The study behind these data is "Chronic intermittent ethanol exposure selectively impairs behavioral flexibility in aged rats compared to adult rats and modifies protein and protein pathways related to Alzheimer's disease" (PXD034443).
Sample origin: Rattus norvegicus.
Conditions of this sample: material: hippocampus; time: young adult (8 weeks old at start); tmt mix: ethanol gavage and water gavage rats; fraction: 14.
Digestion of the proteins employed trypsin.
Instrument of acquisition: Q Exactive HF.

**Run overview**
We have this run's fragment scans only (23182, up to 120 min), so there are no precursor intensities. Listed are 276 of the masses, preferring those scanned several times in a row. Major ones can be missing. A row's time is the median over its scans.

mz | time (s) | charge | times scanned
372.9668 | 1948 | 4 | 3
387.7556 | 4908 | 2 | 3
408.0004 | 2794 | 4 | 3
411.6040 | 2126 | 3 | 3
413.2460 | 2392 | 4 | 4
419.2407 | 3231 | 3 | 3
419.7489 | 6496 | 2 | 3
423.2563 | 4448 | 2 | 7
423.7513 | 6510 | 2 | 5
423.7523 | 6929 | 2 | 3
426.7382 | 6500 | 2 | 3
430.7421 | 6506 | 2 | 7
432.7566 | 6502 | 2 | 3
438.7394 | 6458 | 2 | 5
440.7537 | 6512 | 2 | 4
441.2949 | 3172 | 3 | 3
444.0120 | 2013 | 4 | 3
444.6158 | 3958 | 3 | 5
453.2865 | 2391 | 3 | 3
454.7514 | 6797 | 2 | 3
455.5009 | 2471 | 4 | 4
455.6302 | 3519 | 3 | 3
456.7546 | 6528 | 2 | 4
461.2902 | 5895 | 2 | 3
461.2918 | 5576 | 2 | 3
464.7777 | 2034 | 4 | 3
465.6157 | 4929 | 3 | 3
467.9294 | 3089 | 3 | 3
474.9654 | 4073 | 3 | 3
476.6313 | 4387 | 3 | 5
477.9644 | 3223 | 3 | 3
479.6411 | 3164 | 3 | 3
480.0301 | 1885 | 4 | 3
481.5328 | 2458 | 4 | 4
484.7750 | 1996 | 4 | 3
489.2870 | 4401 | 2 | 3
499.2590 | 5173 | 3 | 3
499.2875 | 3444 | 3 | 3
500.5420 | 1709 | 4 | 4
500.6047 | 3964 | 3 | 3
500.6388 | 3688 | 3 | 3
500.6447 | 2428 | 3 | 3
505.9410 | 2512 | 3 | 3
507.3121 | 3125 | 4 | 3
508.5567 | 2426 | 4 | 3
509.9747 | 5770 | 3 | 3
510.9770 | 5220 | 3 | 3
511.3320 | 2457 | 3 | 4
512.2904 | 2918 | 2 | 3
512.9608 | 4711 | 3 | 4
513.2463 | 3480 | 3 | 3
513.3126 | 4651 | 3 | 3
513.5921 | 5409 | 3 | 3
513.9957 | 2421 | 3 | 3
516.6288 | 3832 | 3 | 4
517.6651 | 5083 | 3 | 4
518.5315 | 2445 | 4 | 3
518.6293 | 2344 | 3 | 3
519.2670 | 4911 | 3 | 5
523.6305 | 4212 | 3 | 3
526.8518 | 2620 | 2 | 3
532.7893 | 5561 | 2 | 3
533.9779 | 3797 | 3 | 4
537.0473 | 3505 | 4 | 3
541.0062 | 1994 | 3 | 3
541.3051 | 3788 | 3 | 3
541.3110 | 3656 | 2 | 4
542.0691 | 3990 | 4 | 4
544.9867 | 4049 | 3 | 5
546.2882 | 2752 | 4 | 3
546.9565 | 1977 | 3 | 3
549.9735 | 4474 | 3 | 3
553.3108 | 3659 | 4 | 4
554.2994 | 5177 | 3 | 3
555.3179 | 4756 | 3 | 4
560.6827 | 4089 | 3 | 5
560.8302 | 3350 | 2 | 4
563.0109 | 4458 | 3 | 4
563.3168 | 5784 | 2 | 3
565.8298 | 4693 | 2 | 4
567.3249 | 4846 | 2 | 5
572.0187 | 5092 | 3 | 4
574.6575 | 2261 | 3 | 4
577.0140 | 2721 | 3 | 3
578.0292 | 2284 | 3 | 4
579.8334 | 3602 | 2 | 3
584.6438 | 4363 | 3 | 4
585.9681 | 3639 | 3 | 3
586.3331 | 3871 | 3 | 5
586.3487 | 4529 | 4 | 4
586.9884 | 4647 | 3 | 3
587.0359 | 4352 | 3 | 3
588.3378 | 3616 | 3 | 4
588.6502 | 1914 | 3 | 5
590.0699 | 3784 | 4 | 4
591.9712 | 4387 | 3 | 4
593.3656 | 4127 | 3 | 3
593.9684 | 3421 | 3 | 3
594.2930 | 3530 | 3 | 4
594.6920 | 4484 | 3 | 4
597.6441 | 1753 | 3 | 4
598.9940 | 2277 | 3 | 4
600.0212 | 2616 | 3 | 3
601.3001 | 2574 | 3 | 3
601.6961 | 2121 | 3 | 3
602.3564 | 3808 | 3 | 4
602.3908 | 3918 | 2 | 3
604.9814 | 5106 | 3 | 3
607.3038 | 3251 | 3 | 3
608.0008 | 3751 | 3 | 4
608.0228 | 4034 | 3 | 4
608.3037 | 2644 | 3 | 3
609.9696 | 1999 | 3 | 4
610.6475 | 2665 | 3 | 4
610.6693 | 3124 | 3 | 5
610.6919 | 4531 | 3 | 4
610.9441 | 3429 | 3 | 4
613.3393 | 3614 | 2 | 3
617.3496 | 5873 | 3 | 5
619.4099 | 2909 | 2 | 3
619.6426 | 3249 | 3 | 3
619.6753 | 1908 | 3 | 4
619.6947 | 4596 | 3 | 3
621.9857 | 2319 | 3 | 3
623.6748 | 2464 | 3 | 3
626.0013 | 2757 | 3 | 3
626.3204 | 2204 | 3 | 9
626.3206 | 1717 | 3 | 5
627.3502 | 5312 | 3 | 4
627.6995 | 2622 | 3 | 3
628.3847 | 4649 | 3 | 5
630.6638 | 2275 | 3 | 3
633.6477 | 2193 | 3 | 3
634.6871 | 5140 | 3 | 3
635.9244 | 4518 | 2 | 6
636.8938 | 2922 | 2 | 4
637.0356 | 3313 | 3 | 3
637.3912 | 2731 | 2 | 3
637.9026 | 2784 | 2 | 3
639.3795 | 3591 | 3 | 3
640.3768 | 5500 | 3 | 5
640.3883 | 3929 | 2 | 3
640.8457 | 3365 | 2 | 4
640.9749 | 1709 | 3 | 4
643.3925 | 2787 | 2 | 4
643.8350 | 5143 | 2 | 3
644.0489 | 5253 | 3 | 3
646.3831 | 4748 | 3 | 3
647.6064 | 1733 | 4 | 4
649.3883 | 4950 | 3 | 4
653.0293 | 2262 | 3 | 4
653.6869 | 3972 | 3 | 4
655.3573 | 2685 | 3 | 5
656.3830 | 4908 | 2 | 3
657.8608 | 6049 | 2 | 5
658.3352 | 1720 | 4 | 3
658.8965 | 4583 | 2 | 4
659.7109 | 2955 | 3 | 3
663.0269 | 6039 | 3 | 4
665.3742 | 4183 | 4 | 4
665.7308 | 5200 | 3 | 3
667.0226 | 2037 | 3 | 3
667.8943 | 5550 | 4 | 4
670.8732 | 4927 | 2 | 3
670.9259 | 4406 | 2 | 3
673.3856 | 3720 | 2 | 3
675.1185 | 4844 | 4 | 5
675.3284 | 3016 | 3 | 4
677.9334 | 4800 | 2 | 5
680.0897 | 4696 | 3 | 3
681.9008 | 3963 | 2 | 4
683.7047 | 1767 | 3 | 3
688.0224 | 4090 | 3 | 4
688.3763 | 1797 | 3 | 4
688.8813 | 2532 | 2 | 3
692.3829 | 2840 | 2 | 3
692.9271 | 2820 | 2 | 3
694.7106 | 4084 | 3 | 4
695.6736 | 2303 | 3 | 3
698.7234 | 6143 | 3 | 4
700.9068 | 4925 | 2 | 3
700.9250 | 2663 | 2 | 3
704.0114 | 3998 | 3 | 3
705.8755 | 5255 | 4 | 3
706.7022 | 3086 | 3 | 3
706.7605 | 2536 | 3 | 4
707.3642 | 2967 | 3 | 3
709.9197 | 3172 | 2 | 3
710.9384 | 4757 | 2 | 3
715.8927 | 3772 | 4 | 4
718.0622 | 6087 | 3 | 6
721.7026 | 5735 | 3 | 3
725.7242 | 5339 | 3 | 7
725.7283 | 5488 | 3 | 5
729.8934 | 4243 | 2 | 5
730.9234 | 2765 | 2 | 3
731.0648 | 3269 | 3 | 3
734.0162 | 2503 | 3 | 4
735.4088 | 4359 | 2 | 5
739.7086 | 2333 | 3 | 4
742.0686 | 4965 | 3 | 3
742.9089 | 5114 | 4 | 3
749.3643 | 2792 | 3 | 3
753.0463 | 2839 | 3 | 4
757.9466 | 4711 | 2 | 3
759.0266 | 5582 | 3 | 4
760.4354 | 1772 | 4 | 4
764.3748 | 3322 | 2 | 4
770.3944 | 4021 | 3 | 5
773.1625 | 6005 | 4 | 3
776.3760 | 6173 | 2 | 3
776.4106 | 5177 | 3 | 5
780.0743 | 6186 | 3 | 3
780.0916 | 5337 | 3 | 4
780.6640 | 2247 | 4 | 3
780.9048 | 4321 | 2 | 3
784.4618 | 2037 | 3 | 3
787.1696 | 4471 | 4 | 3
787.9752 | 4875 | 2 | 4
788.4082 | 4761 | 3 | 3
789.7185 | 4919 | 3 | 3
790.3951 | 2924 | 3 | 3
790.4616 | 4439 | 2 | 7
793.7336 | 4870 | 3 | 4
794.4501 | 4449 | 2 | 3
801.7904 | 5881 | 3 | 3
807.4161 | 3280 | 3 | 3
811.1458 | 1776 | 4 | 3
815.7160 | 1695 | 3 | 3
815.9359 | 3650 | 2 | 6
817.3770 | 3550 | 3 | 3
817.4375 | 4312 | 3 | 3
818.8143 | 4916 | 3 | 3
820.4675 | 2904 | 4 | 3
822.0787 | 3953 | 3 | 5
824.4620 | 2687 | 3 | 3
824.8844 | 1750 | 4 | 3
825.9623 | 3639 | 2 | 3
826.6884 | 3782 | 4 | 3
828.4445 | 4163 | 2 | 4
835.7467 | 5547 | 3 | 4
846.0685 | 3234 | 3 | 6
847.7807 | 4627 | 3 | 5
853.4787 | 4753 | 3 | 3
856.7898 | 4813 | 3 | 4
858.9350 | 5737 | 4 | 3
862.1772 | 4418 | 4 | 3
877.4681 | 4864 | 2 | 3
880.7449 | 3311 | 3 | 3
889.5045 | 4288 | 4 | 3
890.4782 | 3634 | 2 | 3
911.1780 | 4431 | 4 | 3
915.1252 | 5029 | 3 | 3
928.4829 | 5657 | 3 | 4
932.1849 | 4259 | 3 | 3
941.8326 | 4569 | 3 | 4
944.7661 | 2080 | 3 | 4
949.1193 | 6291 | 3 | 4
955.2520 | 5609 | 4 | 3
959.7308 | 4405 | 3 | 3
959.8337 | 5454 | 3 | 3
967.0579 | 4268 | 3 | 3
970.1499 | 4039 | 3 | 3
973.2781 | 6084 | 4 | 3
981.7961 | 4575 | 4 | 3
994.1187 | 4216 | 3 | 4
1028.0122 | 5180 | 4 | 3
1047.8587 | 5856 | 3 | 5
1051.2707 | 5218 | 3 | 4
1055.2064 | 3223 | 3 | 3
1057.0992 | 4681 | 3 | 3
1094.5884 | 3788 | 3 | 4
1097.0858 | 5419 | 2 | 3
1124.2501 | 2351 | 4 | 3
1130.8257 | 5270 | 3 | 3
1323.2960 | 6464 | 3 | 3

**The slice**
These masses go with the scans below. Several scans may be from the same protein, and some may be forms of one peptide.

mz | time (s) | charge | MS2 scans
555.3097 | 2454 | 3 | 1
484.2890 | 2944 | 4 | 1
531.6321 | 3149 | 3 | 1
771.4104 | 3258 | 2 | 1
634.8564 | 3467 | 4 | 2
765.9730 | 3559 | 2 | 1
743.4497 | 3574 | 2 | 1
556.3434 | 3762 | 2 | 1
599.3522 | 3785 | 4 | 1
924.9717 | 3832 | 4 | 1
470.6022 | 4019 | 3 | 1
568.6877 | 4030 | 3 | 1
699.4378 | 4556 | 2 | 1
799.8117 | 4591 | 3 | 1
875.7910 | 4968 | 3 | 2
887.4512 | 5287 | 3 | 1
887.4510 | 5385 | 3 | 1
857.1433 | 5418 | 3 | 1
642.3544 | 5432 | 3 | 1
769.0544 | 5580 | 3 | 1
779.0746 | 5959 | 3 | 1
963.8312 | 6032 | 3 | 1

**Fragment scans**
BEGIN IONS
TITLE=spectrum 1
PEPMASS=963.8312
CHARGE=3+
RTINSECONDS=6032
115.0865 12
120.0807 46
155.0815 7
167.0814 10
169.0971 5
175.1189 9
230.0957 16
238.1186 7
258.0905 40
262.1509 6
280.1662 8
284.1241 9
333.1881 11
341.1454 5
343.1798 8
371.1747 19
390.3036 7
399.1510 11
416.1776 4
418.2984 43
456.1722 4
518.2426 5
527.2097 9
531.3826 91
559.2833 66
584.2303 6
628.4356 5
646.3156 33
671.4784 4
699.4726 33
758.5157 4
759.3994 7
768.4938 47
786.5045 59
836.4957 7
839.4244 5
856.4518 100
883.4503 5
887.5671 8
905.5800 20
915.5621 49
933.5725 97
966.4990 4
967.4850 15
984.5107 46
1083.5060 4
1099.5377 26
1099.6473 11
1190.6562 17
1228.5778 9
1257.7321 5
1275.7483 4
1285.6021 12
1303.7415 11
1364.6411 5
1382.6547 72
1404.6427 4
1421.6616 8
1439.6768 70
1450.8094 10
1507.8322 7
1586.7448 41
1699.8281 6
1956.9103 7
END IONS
Matched peaks:
175.12,y1
262.15,y2
333.19,y3
559.28,y5
646.32,y6
759.40,y7
856.45,y8
984.51,y9
1099.54,y10
1228.58,y11
1285.60,y12
1382.65,y13
1439.68,y14
1586.74,y15
1699.83,y16
1956.91,y18
418.30,b1
531.38,b2
628.44,b3
699.47,b4
786.50,b5
933.57,b6
1190.66,b8
1303.74,b9
1450.81,b10
1507.83,b11
839.42,y8-NH3
966.50,y9-H2O
967.49,y9-NH3
1364.64,y13-H2O
1421.66,y14-H2O
768.49,b5-H2O
915.56,b6-H2O
390.30,a1
671.48,a4
905.58,a6
1275.75,a9
155.08,internal GP
169.10,internal PA
230.10,internal PC(+57.02)-CO
258.09,internal PC(+57.02)
284.12,internal PGE
341.15,internal DQP
371.17,internal PC(+57.02)I
399.15,internal PGED
518.24,internal FPC(+57.02)I
527.21,internal PGEDQ
120.08,F immonium
Proposed peptide: (+304.21)-LLPASFPC(+57.02)IFGPGEDQPLSPEASR
Confidence: 99%
Next best: none
Protein: 5-oxoprolinase (Oplah, P97608)

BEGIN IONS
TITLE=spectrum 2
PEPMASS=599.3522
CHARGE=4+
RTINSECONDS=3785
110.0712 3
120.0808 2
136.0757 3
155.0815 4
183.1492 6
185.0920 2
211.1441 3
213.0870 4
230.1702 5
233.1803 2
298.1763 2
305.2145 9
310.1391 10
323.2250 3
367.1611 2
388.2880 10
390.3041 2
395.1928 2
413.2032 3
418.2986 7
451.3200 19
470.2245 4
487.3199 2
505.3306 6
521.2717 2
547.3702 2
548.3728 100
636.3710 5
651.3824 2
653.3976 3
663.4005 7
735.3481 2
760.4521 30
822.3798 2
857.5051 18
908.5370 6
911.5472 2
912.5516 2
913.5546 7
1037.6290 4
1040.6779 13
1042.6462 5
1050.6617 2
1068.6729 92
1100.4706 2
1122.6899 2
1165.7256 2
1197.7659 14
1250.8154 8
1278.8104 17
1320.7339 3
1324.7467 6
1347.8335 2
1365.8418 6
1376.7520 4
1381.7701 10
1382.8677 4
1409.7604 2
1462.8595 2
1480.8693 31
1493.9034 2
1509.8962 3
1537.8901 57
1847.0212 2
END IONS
Matched peaks:
451.32,y1
548.37,y2
663.40,y3
760.45,y4
857.51,y5
418.30,b1
505.33,b2
636.37,b3
1068.67,b4
1165.73,b5
1278.81,b6
1365.84,b7
1480.87,b8
1537.89,b9
1847.02,b12
487.32,b2-H2O
1050.66,b4-H2O
1347.83,b7-H2O
1462.86,b8-H2O
390.30,a1
1040.68,a4
1250.82,a6
1509.90,a9
155.08,internal GP
183.15,internal PL-CO
185.09,internal PD-CO
211.14,internal PL
213.09,internal PD
298.18,internal PLS
310.14,internal PPD
367.16,internal DGPP
413.20,internal PLSD
470.22,internal PLSDG
651.38,internal SMK(+304.21)
305.21,cleaved tag
Proposed peptide: (+304.21)-LSMK(+304.21)PLSDGPPDPK(+304.21)
Confidence: 99%
Next best: none
Protein: Brefeldin A-inhibited guanine nucleotide-exchange protein 1 (Arfgef1, D4A631)

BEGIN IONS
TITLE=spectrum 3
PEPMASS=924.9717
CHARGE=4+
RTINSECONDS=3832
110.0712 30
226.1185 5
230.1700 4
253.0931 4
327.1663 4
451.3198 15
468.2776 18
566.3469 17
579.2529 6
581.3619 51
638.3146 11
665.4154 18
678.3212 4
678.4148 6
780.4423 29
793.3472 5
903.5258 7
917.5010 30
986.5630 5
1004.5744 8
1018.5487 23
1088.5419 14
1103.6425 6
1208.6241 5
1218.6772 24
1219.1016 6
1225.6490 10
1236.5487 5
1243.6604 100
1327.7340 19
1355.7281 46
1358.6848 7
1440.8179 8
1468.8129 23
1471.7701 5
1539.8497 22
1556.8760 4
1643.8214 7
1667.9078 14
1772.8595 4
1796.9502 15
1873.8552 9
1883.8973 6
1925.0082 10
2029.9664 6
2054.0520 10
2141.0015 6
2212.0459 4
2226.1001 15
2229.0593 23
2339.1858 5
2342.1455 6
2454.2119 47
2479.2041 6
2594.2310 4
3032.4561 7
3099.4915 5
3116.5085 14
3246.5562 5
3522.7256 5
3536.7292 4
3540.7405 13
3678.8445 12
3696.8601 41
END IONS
Matched peaks:
451.32,y1
566.35,y2
665.42,y3
780.44,y4
917.50,y5
1018.55,y6
1243.66,y8
1358.68,y9
1471.77,y10
1643.82,y12
1772.86,y13
2029.97,y15
2229.06,y17
2342.15,y18
2479.20,y19
2594.23,y20
3116.51,y25
468.28,b1
581.36,b2
678.41,b3
903.53,b5
1004.57,b6
1103.64,b7
1218.68,b8
1355.73,b9
1468.81,b10
1539.85,b11
1667.91,b12
1796.95,b13
1925.01,b14
2054.05,b15
2226.10,b17
2339.19,b18
2454.21,b19
3032.46,b24
3246.56,b26
1225.65,y8-H2O
1883.90,y14-NH3
2141.00,y16-NH3
2212.05,y17-NH3
3099.49,y25-NH3
986.56,b6-H2O
1219.10,b19-NH3^2+
1327.73,a9
1440.82,a10
3696.86,parent
226.12,internal PQ
253.09,internal DH
327.17,internal PQT
579.25,internal PQTHD
638.31,internal PPQTVD
678.32,internal PQTVDH
110.07,H immonium
Proposed peptide: (+304.21)-YLPPQTVDHIAQEQEGDLDPQTHDVDK(+304.21)
Confidence: 99%
Next best: none
Protein: Brefeldin A-inhibited guanine nucleotide-exchange protein 1 (Arfgef1, D4A631)

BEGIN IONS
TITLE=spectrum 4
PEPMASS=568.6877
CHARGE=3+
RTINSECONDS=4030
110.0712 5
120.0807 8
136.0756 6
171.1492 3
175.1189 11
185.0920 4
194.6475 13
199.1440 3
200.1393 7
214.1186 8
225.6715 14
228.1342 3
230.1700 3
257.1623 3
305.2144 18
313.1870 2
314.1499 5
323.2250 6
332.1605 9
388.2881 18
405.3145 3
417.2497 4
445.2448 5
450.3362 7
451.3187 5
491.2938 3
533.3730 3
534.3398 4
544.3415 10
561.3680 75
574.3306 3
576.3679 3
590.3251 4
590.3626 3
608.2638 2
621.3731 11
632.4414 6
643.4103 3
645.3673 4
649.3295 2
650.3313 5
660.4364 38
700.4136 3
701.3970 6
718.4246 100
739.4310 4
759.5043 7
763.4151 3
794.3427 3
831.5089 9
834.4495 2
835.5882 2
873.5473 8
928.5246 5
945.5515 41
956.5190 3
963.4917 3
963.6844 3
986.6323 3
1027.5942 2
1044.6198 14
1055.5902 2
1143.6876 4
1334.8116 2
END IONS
Matched peaks:
175.12,y1
534.34,y4
621.37,y5
718.42,y6
831.51,y7
945.55,y8
1044.62,y9
1143.69,y10
561.37,b2
660.44,b3
759.50,b4
873.55,b5
986.63,b6
257.16,y2-NH3
700.41,y6-H2O
701.40,y6-NH3
928.52,y8-NH3
1027.59,y9-NH3
544.34,b2-NH3
643.41,b3-NH3
405.31,a1
533.37,a2
632.44,a3
171.15,internal VV-CO
185.09,internal PS
199.14,internal VV
200.14,internal QV-CO
214.12,internal VN
228.13,internal QV
313.19,internal VVN
314.15,internal PSF-H2O
332.16,internal PSF
445.24,internal IPSF
120.08,F immonium
305.21,cleaved tag
Proposed peptide: K(+304.21)QVVNIPSFIVR
Confidence: 90%
Next best: (+304.21)-KQVVNIPSFIVR (confidence 5%)
The peaks do not settle the modification site.
Protein: Small ribosomal subunit protein uS4 (Rps9, P29314)

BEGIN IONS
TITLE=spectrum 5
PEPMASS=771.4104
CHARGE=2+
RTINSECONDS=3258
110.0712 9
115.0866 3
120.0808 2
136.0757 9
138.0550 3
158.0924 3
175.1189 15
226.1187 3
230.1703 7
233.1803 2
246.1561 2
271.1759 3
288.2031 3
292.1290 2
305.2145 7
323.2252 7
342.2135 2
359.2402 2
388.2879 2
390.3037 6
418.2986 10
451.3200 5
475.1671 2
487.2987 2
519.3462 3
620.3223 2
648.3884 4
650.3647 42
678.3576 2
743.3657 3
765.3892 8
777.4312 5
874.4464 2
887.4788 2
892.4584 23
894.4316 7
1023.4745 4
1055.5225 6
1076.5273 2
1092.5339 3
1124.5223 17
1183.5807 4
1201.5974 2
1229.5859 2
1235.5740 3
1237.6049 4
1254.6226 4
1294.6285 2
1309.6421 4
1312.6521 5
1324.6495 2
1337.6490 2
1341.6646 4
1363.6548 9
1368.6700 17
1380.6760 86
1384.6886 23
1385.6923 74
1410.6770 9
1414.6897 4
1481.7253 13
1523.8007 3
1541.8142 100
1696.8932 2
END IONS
Matched peaks:
175.12,y1
288.20,y2
359.24,y3
487.30,y4
650.36,y5
765.39,y6
894.43,y7
1023.47,y8
1124.52,y9
418.30,b1
519.35,b2
648.39,b3
777.43,b4
892.46,b5
1055.52,b6
1183.58,b7
1254.62,b8
158.09,y1-NH3
271.18,y2-NH3
342.21,y3-NH3
874.45,b5-H2O
390.30,a1
1541.81,parent
475.17,internal TEED
136.08,Y immonium
305.21,cleaved tag
Proposed peptide: (+304.21)-ITEEDYQALR
Confidence: 99%
Next best: none
Protein: Clathrin heavy chain 1 (Cltc, P11442)

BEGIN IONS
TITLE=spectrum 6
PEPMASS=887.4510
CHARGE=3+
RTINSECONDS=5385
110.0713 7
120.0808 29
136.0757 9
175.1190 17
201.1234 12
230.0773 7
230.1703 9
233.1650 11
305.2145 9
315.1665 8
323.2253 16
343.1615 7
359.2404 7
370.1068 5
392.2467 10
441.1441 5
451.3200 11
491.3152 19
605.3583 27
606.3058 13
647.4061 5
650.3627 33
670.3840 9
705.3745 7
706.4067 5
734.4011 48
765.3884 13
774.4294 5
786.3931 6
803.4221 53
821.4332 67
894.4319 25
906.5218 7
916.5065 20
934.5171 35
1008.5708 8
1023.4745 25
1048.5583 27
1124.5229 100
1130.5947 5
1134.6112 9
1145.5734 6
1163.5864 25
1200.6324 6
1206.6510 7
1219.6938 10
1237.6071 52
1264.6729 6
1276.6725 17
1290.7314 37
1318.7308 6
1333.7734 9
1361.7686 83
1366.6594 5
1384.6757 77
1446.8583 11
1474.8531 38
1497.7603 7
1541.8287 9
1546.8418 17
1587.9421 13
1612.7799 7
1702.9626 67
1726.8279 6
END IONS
Compared with scan 5, this peptide measures about 1118.52 Da heavier. Shared peaks include scan 5's y1, y3, y5, y6, y7, y8 and y9.
Matched peaks:
175.12,y1
359.24,y3
650.36,y5
765.39,y6
894.43,y7
1023.47,y8
1124.52,y9
1237.61,y10
1384.68,y11
1497.76,y12
1612.78,y13
1726.83,y14
392.25,b1
491.32,b2
605.36,b3
734.40,b4
821.43,b5
934.52,b6
1048.56,b7
1163.59,b8
1276.67,b9
1366.66,y11-H2O
803.42,b5-H2O
916.51,b6-H2O
1145.57,b8-H2O
706.41,a4
906.52,a6
201.12,internal SL
230.08,internal NN(+0.98)
315.17,internal SLN
343.16,internal VNE
120.08,F immonium
136.08,Y immonium
305.21,cleaved tag
Proposed peptide: (+304.21)-SVNESLNN(+0.98)LFITEEDYQALR
Confidence: 99%
Next best: none
Protein: Clathrin heavy chain 1 (Cltc, P11442)

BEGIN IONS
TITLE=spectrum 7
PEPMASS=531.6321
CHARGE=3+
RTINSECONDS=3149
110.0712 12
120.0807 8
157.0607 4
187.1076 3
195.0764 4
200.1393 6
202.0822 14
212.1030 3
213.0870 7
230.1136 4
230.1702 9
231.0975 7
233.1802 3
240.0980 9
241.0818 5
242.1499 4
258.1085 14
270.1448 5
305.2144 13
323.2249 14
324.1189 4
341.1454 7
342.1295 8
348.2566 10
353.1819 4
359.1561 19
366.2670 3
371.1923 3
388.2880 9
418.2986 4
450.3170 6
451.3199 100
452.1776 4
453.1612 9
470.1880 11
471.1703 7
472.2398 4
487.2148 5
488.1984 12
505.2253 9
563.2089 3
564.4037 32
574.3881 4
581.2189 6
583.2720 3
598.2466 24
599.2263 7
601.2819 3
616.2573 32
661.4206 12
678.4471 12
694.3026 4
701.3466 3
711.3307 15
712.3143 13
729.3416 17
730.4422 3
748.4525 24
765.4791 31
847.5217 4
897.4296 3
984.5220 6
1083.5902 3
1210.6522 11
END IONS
Matched peaks:
451.32,y1
564.40,y2
678.45,y3
765.48,y4
258.11,b2
359.16,b3
488.20,b4
616.26,b5
729.34,b6
661.42,y3-NH3
748.45,y4-NH3
847.52,y5-NH3
240.10,b2-H2O
241.08,b2-NH3
341.15,b3-H2O
342.13,b3-NH3
470.19,b4-H2O
471.17,b4-NH3
598.25,b5-H2O
599.23,b5-NH3
711.33,b6-H2O
712.31,b6-NH3
897.43,b8-H2O
230.11,a2
701.35,a6
187.11,internal VS
202.08,internal SN
213.09,internal ET-H2O
231.10,internal ET
242.15,internal QL
353.18,internal EQL-H2O
371.19,internal EQL
472.24,internal TEQL
305.21,cleaved tag
Proposed peptide: QETEQLVSNLK(+304.21)
Confidence: 99%
Next best: none
Protein: Unconventional myosin-Va (Myo5a, Q9QYF3)

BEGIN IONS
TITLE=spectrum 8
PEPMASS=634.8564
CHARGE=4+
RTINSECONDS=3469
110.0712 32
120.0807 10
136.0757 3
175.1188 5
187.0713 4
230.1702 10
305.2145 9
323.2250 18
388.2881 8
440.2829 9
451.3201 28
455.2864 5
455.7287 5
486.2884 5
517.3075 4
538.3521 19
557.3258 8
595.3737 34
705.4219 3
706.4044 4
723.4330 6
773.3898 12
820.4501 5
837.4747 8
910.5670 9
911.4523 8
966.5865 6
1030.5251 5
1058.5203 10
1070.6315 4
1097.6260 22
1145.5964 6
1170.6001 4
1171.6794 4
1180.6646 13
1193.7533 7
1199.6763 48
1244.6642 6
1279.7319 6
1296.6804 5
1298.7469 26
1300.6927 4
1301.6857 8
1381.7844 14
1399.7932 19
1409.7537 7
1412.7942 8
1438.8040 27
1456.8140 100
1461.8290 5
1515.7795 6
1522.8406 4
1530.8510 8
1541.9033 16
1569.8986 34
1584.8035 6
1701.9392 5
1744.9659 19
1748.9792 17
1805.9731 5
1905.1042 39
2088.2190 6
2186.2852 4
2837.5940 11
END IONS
Matched peaks:
451.32,y1
538.35,y2
595.37,y3
723.43,y4
837.47,y5
455.29,b3^2+
966.59,b4
1097.63,b5
705.42,y4-H2O
706.40,y4-NH3
820.45,y5-NH3
1180.66,b6-H2O
1279.73,b7-H2O
305.21,cleaved tag
Proposed peptide: (+304.21)-K(+304.21)GDGMTVTGLMNQGSK(+304.21)
Confidence: 99%
Next best: none
Protein: Family with sequence similarity 185, member A (Fam185a, A0A8I6A565)

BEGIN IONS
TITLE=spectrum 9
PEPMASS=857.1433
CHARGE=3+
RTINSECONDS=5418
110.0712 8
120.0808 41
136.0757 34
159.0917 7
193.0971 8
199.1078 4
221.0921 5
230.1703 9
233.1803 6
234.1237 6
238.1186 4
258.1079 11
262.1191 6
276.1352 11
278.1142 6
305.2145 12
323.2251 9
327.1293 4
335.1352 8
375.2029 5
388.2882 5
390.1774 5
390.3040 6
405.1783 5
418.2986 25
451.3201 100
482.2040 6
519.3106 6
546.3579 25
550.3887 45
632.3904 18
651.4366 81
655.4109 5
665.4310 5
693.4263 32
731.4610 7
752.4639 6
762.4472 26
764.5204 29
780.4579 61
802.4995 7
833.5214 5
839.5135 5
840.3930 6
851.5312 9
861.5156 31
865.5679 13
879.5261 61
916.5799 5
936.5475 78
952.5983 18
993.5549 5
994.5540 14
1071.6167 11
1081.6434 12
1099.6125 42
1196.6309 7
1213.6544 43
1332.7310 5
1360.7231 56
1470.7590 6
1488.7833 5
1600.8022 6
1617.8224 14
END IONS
Matched peaks:
451.32,y1
550.39,y2
651.44,y3
764.52,y4
865.57,y5
952.60,y6
1081.64,y7
418.30,b1
546.36,b2
693.43,b3
780.46,b4
879.53,b5
936.55,b6
1099.61,b7
1213.65,b8
1360.72,b9
1488.78,b10
1617.82,b11
762.45,b4-H2O
861.52,b5-H2O
1196.63,b8-NH3
1470.76,b10-H2O
1600.80,b11-NH3
390.30,a1
665.43,a3
752.46,a4
851.53,a5
1071.62,a7
1332.73,a9
193.10,internal GY-CO
221.09,internal GY
234.12,internal NF-CO
258.11,internal QE
262.12,internal NF
276.14,internal QF
278.11,internal YN
335.14,internal GYN
390.18,internal NFQ
405.18,internal FQE
482.20,internal GYNF
120.08,F immonium
136.08,Y immonium
305.21,cleaved tag
Proposed peptide: (+304.21)-IQFSVGYNFQESTLTVK(+304.21)
Confidence: 99%
Next best: none
Protein: Synaptotagmin-7 (Syt7, Q62747)

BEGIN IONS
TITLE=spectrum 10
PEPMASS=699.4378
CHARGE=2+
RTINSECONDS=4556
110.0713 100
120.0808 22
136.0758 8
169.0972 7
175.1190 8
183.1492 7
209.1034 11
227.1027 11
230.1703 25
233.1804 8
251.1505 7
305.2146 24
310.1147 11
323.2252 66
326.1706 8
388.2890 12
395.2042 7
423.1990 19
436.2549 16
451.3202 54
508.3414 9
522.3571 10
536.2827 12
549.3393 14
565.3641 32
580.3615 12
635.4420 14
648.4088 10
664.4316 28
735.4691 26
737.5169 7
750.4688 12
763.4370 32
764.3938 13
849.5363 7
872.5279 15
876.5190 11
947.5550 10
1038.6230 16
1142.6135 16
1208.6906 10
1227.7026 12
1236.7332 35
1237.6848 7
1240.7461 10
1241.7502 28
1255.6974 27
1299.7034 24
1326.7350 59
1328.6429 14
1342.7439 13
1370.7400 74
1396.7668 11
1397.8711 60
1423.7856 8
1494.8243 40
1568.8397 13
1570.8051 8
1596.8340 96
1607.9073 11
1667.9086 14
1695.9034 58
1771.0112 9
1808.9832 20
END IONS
Matched peaks: none
Proposed peptide: unassigned

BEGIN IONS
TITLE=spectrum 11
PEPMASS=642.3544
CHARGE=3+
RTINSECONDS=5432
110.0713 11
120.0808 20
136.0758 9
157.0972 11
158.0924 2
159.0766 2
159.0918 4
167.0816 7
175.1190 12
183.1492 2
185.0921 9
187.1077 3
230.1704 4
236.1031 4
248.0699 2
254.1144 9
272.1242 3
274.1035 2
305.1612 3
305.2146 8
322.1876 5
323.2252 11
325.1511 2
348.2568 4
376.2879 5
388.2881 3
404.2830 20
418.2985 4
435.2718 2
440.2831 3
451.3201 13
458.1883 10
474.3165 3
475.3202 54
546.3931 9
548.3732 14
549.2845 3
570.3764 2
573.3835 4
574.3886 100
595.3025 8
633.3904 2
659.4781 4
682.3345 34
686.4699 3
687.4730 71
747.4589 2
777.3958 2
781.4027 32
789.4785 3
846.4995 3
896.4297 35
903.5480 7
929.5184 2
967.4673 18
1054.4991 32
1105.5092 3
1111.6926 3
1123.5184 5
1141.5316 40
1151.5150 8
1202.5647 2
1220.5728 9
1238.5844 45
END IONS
Matched peaks:
175.12,y1
322.19,y2
435.27,y3
595.30,y4
682.33,y5
781.40,y6
896.43,y7
967.47,y8
1054.50,y9
1141.53,y10
1238.58,y11
404.28,b1
475.32,b2
574.39,b3
687.47,b4
158.09,y1-NH3
305.16,y2-NH3
1123.52,y10-H2O
1220.57,y11-H2O
376.29,a1
546.39,a3
659.48,a4
157.10,internal PS-CO
159.08,internal SA
167.08,internal PS-H2O
185.09,internal PS
187.11,internal VS
248.07,internal SC(+57.02)
254.11,internal PSS-H2O
272.12,internal PSS
274.10,internal SAD
458.19,internal PSSAD
120.08,F immonium
305.21,cleaved tag
Proposed peptide: (+304.21)-VAVLPSSADVSC(+57.02)LFR
Confidence: 99%
Next best: none
Protein: WW and C2 domain containing 2 (Wwc2, D4AEJ5)

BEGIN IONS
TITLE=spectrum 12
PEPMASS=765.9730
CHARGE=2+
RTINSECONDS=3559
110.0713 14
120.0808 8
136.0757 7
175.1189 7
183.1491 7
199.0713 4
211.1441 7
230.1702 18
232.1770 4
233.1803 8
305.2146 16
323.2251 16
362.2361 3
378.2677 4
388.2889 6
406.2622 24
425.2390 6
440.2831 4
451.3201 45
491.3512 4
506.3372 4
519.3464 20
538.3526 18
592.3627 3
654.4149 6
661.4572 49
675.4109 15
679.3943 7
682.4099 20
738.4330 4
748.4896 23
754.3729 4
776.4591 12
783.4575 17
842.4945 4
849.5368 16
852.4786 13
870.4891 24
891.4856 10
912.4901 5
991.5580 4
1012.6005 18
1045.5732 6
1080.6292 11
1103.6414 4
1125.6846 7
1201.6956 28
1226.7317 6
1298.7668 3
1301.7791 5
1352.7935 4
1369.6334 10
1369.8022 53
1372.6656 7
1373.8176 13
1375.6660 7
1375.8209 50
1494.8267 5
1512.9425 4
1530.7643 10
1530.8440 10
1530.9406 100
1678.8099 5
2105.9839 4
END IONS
Matched peaks:
451.32,y1
661.46,y3
748.49,y4
849.54,y5
1012.60,y6
1125.68,y7
406.26,b1
519.35,b2
682.41,b3
783.46,b4
870.49,b5
1080.63,b7
852.48,b5-H2O
378.27,a1
491.35,a2
654.41,a3
842.49,a5
1530.94,parent
136.08,Y immonium
305.21,cleaved tag
Proposed peptide: (+304.21)-TIYTSPIK(+304.21)
Confidence: 99%
Next best: none
Protein: SKI2 subunit of superkiller complex (Skic2, A0ABK0KVJ4)

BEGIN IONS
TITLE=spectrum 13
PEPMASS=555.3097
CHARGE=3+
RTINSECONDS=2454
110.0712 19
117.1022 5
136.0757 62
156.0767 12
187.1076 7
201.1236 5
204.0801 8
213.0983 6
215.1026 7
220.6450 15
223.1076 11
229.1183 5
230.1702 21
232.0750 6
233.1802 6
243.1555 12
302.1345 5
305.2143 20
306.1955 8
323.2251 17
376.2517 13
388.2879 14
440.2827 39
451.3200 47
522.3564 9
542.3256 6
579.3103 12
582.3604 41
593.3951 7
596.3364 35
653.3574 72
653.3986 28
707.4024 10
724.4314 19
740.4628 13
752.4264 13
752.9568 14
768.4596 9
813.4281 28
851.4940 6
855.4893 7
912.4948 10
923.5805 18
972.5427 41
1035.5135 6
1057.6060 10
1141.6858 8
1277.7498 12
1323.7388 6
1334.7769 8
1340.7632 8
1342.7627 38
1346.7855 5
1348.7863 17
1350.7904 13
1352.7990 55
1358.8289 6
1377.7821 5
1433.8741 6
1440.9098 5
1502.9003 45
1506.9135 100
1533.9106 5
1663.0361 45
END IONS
Matched peaks:
451.32,y1
582.36,y2
653.40,y3
813.43,y4
912.49,y5
596.34,b2
653.36,b3
752.43,b4
851.49,b5
579.31,b2-NH3
440.28,a1
724.43,a4
136.08,Y immonium
305.21,cleaved tag
Proposed peptide: (+304.21)-YQGVVC(+57.02)AMK(+304.21)
Confidence: 99%
Next best: none
Protein: Cold shock domain-containing protein E1 (Csde1, P18395)
Probably mixed in: (+304.21)-AK(+304.21)DFAAK(+304.21) (3+), giving y2 522.36, y3 593.40, y4 740.46, y5 855.49, b3 923.58, b5 1141.69

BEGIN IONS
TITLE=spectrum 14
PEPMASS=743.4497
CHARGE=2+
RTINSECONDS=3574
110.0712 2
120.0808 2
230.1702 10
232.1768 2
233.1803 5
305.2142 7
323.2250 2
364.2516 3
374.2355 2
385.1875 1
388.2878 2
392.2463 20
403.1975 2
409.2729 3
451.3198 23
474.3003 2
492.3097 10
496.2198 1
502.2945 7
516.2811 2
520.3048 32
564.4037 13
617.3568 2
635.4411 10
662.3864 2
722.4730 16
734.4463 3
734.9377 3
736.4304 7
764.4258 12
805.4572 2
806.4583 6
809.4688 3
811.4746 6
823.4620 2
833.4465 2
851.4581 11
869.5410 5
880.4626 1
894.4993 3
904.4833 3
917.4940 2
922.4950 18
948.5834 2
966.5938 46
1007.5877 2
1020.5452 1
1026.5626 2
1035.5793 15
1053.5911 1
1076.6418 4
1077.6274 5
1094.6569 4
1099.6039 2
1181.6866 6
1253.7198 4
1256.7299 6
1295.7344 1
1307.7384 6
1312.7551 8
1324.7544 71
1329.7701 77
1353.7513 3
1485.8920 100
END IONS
Matched peaks:
451.32,y1
564.40,y2
635.44,y3
722.47,y4
869.54,y5
966.59,y6
1094.66,y7
392.25,b1
520.30,b2
617.36,b3
764.43,b4
851.46,b5
922.50,b6
1035.58,b7
948.58,y6-H2O
1076.64,y7-H2O
1077.63,y7-NH3
502.29,b2-H2O
833.45,b5-H2O
904.48,b6-H2O
364.25,a1
492.31,a2
736.43,a4
823.46,a5
894.50,a6
1007.59,a7
734.45,parent-H2O^2+
734.94,parent-NH3^2+
1485.89,parent
403.20,internal PFSA
516.28,internal PFSAL
120.08,F immonium
305.21,cleaved tag
Proposed peptide: (+304.21)-SQPFSALK(+304.21)
Confidence: 99%
Next best: none
Protein: Carboxypeptidase M (Cpm, A6IGT0)

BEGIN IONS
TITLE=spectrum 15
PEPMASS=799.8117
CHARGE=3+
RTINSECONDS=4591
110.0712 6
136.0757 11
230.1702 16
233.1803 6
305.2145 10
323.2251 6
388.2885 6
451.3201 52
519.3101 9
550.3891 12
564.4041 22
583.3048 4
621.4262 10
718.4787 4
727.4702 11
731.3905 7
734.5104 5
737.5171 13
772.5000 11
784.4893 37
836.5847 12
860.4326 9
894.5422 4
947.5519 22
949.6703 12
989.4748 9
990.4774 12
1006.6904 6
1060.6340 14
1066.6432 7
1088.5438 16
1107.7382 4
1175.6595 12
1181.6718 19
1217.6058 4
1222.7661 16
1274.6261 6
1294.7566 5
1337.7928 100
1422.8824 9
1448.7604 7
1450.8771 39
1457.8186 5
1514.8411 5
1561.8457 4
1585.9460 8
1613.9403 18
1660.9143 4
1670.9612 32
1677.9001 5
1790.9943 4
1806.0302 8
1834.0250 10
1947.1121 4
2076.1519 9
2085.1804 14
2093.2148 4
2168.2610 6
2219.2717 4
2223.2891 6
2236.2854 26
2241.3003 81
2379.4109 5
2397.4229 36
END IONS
Matched peaks:
451.32,y1
564.40,y2
727.47,y3
784.49,y4
947.55,y5
1060.63,y6
1175.66,y7
1448.76,y10
1561.85,y11
1660.91,y12
737.52,b1
836.58,b2
949.67,b3
1006.69,b4
1107.74,b5
1222.77,b6
1337.79,b7
1450.88,b8
1613.94,b9
1670.96,b10
1834.03,b11
1947.11,b12
1422.88,a8
1585.95,a9
1806.03,a11
2397.42,parent
136.08,Y immonium
305.21,cleaved tag
Proposed peptide: (+304.21)-K(+304.21)VLGTDDLYGYLK(+304.21)
Confidence: 99%
Next best: none
Protein: Casein kinase II subunit alpha (Csnk2a2, F7FH41)

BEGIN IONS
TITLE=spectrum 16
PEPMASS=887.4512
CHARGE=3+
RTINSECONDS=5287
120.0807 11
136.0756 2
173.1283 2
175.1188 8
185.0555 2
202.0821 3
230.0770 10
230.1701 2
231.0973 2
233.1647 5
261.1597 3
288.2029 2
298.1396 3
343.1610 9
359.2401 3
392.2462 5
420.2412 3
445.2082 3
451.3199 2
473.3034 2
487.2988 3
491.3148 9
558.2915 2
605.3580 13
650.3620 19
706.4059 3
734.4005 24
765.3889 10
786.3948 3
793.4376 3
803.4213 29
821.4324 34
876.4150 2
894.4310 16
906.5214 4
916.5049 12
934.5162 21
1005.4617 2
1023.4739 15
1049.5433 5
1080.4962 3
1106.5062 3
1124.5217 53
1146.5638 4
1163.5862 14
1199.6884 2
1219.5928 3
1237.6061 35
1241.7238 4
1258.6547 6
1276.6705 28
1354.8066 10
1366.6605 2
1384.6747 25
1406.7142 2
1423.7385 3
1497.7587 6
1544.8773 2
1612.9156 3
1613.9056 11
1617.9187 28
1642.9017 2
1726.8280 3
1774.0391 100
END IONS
Same precursor as scan 6, but 2 min earlier. A modification may sit on another residue here, which would move the fragments between the two sites. The peaks in common include scan 6's y6, y7, y8, y9, y10, y11, y12 and y14.
Matched peaks:
175.12,y1
288.20,y2
359.24,y3
487.30,y4
650.36,y5
765.39,y6
894.43,y7
1023.47,y8
1124.52,y9
1237.61,y10
1384.67,y11
1497.76,y12
1726.83,y14
392.25,b1
491.31,b2
605.36,b3
734.40,b4
821.43,b5
934.52,b6
1049.54,b7
1163.59,b8
1276.67,b9
1423.74,b10
876.42,y7-H2O
1005.46,y8-H2O
1106.51,y9-H2O
1219.59,y10-H2O
1366.66,y11-H2O
473.30,b2-H2O
803.42,b5-H2O
916.50,b6-H2O
1146.56,b8-NH3
1258.65,b9-H2O
1406.71,b10-NH3
706.41,a4
793.44,a5
906.52,a6
202.08,internal N(+0.98)N-CO
230.08,internal N(+0.98)N
231.10,internal TE
233.16,internal LF-CO
261.16,internal LF
343.16,internal VNE
120.08,F immonium
136.08,Y immonium
Proposed peptide: (+304.21)-SVNESLN(+0.98)NLFITEEDYQALR
Confidence: 95%
Next best: (+304.21)-SVNESLNN(+0.98)LFITEEDYQALR (confidence 5%)
The peaks do not settle the modification site.
Protein: Clathrin heavy chain 1 (Cltc, P11442)

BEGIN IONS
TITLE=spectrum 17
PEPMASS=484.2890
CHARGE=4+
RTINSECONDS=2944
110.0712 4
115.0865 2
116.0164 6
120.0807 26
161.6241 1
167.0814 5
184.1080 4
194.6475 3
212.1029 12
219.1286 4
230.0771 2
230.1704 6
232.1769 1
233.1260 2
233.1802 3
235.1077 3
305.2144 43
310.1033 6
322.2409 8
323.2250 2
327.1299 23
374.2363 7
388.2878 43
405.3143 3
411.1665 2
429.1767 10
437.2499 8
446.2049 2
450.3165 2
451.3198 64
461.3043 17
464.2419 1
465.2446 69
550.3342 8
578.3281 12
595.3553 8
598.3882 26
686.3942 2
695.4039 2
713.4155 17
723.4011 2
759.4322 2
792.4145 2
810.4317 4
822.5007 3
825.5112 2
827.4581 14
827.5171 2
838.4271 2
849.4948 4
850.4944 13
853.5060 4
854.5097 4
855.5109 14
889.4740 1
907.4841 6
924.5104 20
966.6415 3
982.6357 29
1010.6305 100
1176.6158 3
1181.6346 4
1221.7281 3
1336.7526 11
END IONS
Matched peaks:
451.32,y1
598.39,y2
713.42,y3
827.46,y4
924.51,y5
465.24,b1
578.33,b2
1010.63,b3
1221.73,b5
1336.75,b6
695.40,y3-H2O
810.43,y4-NH3
907.48,y5-NH3
437.25,a1
550.33,a2
982.64,a3
184.11,internal PN-CO
212.10,internal PN
230.08,internal ND
327.13,internal PND
759.43,internal K(+304.21)PND
120.08,F immonium
305.21,cleaved tag
Proposed peptide: (+304.21)-C(+57.02)IK(+304.21)PNDFK(+304.21)
Confidence: 99%
Next best: none
Protein: Unconventional myosin-Va (Myo5a, Q9QYF3)

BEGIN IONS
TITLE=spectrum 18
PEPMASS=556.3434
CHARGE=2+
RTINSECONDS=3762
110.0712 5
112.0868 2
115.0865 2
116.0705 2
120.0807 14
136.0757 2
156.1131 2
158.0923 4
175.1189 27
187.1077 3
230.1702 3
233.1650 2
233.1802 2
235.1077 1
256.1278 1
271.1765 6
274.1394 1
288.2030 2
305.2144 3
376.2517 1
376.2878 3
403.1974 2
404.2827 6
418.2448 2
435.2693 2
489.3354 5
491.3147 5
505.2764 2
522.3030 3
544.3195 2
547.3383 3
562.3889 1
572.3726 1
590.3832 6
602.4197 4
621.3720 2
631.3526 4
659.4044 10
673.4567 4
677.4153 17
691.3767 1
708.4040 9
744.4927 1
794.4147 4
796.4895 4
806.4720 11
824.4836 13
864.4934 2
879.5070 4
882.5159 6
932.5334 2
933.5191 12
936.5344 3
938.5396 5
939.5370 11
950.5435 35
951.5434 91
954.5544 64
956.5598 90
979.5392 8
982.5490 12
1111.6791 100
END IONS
Matched peaks:
175.12,y1
288.20,y2
435.27,y3
522.30,y4
621.37,y5
708.40,y6
404.28,b1
491.31,b2
590.38,b3
677.42,b4
824.48,b5
158.09,y1-NH3
271.18,y2-NH3
418.24,y3-NH3
505.28,y4-NH3
691.38,y6-NH3
572.37,b3-H2O
659.40,b4-H2O
806.47,b5-H2O
376.29,a1
562.39,a3
796.49,a5
547.34,parent-H2O^2+
1111.68,parent
256.13,internal SVS-H2O
274.14,internal SVS
112.09,R-NH3 immonium
120.08,F immonium
305.21,cleaved tag
Proposed peptide: (+304.21)-VSVSFIR
Confidence: 99%
Next best: none
Protein: Unconventional myosin-Va (Myo5a, Q9QYF3)

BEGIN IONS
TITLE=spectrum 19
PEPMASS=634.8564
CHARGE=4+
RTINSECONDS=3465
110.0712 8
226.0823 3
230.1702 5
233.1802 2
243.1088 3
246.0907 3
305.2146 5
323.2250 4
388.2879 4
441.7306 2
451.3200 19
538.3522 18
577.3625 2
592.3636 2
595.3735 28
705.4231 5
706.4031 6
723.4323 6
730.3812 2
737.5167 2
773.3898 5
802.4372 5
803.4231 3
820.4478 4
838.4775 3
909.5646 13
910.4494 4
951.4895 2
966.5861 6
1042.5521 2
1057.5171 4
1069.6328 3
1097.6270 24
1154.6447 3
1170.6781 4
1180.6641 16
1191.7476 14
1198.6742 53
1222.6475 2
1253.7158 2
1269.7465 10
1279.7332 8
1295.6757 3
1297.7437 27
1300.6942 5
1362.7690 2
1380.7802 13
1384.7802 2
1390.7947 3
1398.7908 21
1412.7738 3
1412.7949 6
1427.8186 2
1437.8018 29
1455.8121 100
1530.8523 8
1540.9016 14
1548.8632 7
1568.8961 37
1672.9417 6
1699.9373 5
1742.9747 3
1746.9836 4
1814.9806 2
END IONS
The same precursor as scan 8 and at about the same time. Shared peaks include scan 8's b4, b5, y1, y2, y3 and y4.
Matched peaks:
451.32,y1
538.35,y2
595.37,y3
723.43,y4
737.52,b1
909.56,b3
966.59,b4
1097.63,b5
1198.67,b6
1297.74,b7
1398.79,b8
1455.81,b9
1568.90,b10
1699.94,b11
577.36,y3-H2O
705.42,y4-H2O
706.40,y4-NH3
820.45,y5-NH3
951.49,y6-NH3
1222.65,y9-NH3
1180.66,b6-H2O
1279.73,b7-H2O
1380.78,b8-H2O
1437.80,b9-H2O
1069.63,a5
1170.68,a6
1269.75,a7
1427.82,a9
1540.90,a10
243.11,internal NQ
246.09,internal MN
305.21,cleaved tag
Proposed peptide: (+304.21)-K(+304.21)GDGMTVTGLMNQGSK(+304.21)
Confidence: 99%
Next best: none
Protein: Family with sequence similarity 185, member A (Fam185a, A0A8I6A565)

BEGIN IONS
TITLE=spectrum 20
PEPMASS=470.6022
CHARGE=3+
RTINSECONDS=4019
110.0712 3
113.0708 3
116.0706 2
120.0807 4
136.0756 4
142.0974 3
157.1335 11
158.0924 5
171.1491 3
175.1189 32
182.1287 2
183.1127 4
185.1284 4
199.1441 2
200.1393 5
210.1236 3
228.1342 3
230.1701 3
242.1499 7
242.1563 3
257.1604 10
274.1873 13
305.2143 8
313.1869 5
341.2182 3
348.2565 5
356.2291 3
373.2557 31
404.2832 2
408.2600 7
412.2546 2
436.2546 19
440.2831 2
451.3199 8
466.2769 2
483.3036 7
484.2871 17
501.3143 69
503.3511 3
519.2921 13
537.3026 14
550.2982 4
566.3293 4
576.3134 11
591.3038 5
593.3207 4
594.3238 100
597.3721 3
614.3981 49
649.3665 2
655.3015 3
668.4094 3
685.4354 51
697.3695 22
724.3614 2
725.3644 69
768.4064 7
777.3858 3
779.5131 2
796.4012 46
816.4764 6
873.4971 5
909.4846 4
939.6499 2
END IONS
Matched peaks:
175.12,y1
274.19,y2
373.26,y3
501.31,y4
614.40,y5
685.44,y6
816.48,y7
873.50,y8
436.25,b1
537.30,b2
594.32,b3
725.36,b4
796.40,b5
909.48,b6
158.09,y1-NH3
257.16,y2-NH3
356.23,y3-NH3
483.30,y4-H2O
484.29,y4-NH3
597.37,y5-NH3
668.41,y6-NH3
519.29,b2-H2O
576.31,b3-H2O
408.26,a1
566.33,a3
697.37,a4
768.41,a5
157.13,internal AL-CO
171.15,internal VV-CO
185.13,internal AL
199.14,internal VV
200.14,internal QV-CO
228.13,internal QV
242.15,internal LQ
313.19,internal ALQ
341.22,internal LQV
412.25,internal ALQV
440.28,internal LQVV
305.21,cleaved tag
Proposed peptide: (+304.21)-MTGMALQVVR
Confidence: 99%
Next best: none
Protein: Mitochondrial dicarboxylate carrier (Slc25a10, O89035)

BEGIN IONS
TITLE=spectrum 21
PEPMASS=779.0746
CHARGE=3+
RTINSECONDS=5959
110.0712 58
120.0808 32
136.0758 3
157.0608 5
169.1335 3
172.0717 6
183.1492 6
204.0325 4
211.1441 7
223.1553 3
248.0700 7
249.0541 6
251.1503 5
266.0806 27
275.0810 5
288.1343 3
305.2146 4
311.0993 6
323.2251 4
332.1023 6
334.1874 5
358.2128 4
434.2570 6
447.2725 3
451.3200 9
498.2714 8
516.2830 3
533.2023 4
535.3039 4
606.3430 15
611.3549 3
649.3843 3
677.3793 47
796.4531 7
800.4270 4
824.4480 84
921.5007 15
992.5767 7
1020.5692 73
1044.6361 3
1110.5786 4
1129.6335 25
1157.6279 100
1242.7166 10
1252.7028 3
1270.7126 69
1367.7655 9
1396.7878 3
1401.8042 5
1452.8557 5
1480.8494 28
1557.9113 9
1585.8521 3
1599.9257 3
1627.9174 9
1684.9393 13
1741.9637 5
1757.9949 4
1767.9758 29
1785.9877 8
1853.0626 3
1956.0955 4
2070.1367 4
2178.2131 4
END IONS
Matched peaks:
266.08,y2
434.26,b1
535.30,b2
606.34,b3
677.38,b4
824.45,b5
921.50,b6
1020.57,b7
1157.63,b8
1270.71,b9
1367.77,b10
1480.85,b11
1627.92,b12
1684.94,b13
1785.99,b14
1956.10,b16
2070.14,b17
248.07,y2-H2O
533.20,y5-NH3
1252.70,b9-H2O
1767.98,b14-H2O
649.38,a4
796.45,a5
992.58,a7
1129.63,a8
1242.72,a9
1452.86,a11
1599.93,a12
1757.99,a14
172.07,internal GN
183.15,internal LP-CO
211.14,internal LP
223.16,internal HL-CO
251.15,internal HL
275.08,internal NC(+57.02)
332.10,internal GNC(+57.02)
334.19,internal PVH
358.21,internal PLF
447.27,internal PVHL
516.28,internal PLFGT
110.07,H immonium
120.08,F immonium
305.21,cleaved tag
Proposed peptide: (+304.21)-ETAAFPVHLPLFGTLGNC(+57.02)S
Confidence: 99%
Next best: none
Protein: Metal transporter (Cnnm3, A0A8I6A1K3)

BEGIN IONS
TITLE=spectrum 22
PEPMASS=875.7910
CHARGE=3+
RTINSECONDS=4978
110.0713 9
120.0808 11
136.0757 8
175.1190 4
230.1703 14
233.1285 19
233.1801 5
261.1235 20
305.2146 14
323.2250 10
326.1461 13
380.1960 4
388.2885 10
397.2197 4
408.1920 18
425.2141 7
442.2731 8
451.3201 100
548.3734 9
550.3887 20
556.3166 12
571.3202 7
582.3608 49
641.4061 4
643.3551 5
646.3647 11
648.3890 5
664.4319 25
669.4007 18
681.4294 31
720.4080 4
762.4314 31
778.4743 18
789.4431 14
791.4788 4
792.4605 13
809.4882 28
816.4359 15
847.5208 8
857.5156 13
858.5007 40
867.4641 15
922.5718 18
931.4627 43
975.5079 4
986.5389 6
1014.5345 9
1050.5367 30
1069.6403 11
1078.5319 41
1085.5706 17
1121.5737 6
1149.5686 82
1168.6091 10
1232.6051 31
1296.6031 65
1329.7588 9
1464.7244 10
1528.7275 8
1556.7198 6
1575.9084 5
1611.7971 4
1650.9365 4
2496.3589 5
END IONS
Matched peaks:
451.32,y1
582.36,y2
681.43,y3
809.49,y4
922.57,y5
1069.64,y6
1329.76,y8
442.27,b1
556.32,b2
669.40,b3
816.44,b4
931.46,b5
1078.53,b6
1149.57,b7
1296.60,b8
1556.72,b10
791.48,y4-H2O
792.46,y4-NH3
867.46,b5-CH4SO
1014.53,b6-CH4SO
1085.57,b7-CH4SO
1232.61,b8-CH4SO
641.41,a3
1050.54,a6
1121.57,a7
1528.73,a10
233.13,internal PY-CO
261.12,internal PY
408.19,internal PYF
110.07,H immonium
120.08,F immonium
136.08,Y immonium
305.21,cleaved tag
Proposed peptide: (+304.21)-HNIM(+15.99)DFAM(+15.99)PYFIQVMK(+304.21)
Confidence: 99%
Next best: none
Protein: Clathrin heavy chain 1 (Cltc, P11442)

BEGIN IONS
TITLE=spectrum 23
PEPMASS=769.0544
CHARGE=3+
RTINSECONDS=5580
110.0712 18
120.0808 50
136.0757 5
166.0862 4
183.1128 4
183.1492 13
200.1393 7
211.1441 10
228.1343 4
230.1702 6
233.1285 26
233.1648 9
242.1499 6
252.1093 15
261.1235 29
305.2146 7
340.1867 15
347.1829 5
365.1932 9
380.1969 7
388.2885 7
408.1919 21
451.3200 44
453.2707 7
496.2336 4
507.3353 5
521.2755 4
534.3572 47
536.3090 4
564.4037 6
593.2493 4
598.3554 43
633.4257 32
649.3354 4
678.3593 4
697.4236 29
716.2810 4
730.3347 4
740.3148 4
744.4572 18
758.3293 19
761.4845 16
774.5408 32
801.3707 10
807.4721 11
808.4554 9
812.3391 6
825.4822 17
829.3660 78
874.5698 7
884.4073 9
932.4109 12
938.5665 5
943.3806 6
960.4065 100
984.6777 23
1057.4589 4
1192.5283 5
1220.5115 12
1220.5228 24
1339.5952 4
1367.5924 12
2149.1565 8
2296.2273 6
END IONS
Against scan 22, this peptide measures about 320.21 Da lighter. Shared peaks include scan 22's y1. Moved by the same mass: that scan's b4 to 496.23, b6 to 758.33, b7 to 829.37.
Matched peaks:
451.32,y1
598.36,y2
697.42,y3
825.48,y4
938.57,y5
252.11,b2
365.19,b3
496.23,b4
758.33,b6
829.37,b7
960.41,b8
1057.46,b9
1220.52,b10
1367.59,b11
534.36,y2-CH4SO
633.43,y3-CH4SO
761.48,y4-CH4SO
807.47,y4-H2O
808.46,y4-NH3
874.57,y5-CH4SO
347.18,b3-H2O
593.25,b5-H2O
740.31,b6-H2O
812.34,b7-NH3
943.38,b8-NH3
730.33,a6
801.37,a7
932.41,a8
1192.53,a10
1339.60,a11
200.14,internal NI-CO
228.13,internal NI
233.13,internal PY-CO
242.15,internal IQ
261.12,internal PY
408.19,internal PYF
521.28,internal PYFI
649.34,internal PYFIQ
110.07,H immonium
120.08,F immonium
136.08,Y immonium
305.21,cleaved tag
Proposed peptide: HNIMDFAMPYFIQVM(+15.99)K(+304.21)
Confidence: 99%
Next best: none
Protein: Clathrin heavy chain 1 (Cltc, P11442)

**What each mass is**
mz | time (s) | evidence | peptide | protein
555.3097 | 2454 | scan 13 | (+304.21)-YQGVVC(+57.02)AMK(+304.21) | Csde1
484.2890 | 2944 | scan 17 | (+304.21)-C(+57.02)IK(+304.21)PNDFK(+304.21) | Myo5a
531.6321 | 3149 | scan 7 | QETEQLVSNLK(+304.21) | Myo5a
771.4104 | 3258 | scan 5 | (+304.21)-ITEEDYQALR | Cltc
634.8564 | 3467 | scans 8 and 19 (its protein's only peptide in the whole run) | (+304.21)-K(+304.21)GDGMTVTGLMNQGSK(+304.21) | Fam185a (rests on one peptide)
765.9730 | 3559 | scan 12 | (+304.21)-TIYTSPIK(+304.21) | Skic2
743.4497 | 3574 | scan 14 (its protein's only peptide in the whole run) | (+304.21)-SQPFSALK(+304.21) | Cpm (rests on one peptide)
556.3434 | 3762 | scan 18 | (+304.21)-VSVSFIR | Myo5a
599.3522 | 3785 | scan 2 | (+304.21)-LSMK(+304.21)PLSDGPPDPK(+304.21) | Arfgef1
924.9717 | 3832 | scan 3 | (+304.21)-YLPPQTVDHIAQEQEGDLDPQTHDVDK(+304.21) | Arfgef1
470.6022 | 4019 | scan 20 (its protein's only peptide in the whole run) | (+304.21)-MTGMALQVVR | Slc25a10 (rests on one peptide)
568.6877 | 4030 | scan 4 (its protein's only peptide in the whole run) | K(+304.21)QVVNIPSFIVR (site uncertain) | Rps9 (rests on one peptide)
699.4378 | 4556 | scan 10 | unlabelled | -
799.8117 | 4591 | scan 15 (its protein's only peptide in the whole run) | (+304.21)-K(+304.21)VLGTDDLYGYLK(+304.21) | Csnk2a2 (rests on one peptide)
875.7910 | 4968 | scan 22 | (+304.21)-HNIM(+15.99)DFAM(+15.99)PYFIQVMK(+304.21) | Cltc
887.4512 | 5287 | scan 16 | (+304.21)-SVNESLN(+0.98)NLFITEEDYQALR (site uncertain) | Cltc
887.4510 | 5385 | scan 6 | (+304.21)-SVNESLNN(+0.98)LFITEEDYQALR | Cltc
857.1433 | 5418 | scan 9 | (+304.21)-IQFSVGYNFQESTLTVK(+304.21) | Syt7
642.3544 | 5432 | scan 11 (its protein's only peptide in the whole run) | (+304.21)-VAVLPSSADVSC(+57.02)LFR | Wwc2 (rests on one peptide)
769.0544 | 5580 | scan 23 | HNIMDFAMPYFIQVM(+15.99)K(+304.21) | Cltc
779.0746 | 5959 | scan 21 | (+304.21)-ETAAFPVHLPLFGTLGNC(+57.02)S | Cnnm3
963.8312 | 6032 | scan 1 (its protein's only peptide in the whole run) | (+304.21)-LLPASFPC(+57.02)IFGPGEDQPLSPEASR | Oplah (rests on one peptide)

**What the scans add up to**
- Scans 2 and 3: 2 peptides of Brefeldin A-inhibited guanine nucleotide-exchange protein 1 (Arfgef1, D4A631). These scans cover residues 248-274 and 430-443 of its 1846 residues.
- Scans 5, 6, 16, 22 and 23: 3 peptides of Clathrin heavy chain 1 (Cltc, P11442). These scans cover residues 1462-1481 and 1589-1604 of its 1675 residues.
- Scans 7, 17 and 18: 3 peptides of Unconventional myosin-Va (Myo5a, Q9QYF3). These scans cover residues 660-667, 1018-1028 and 1769-1775 of its 1828 residues.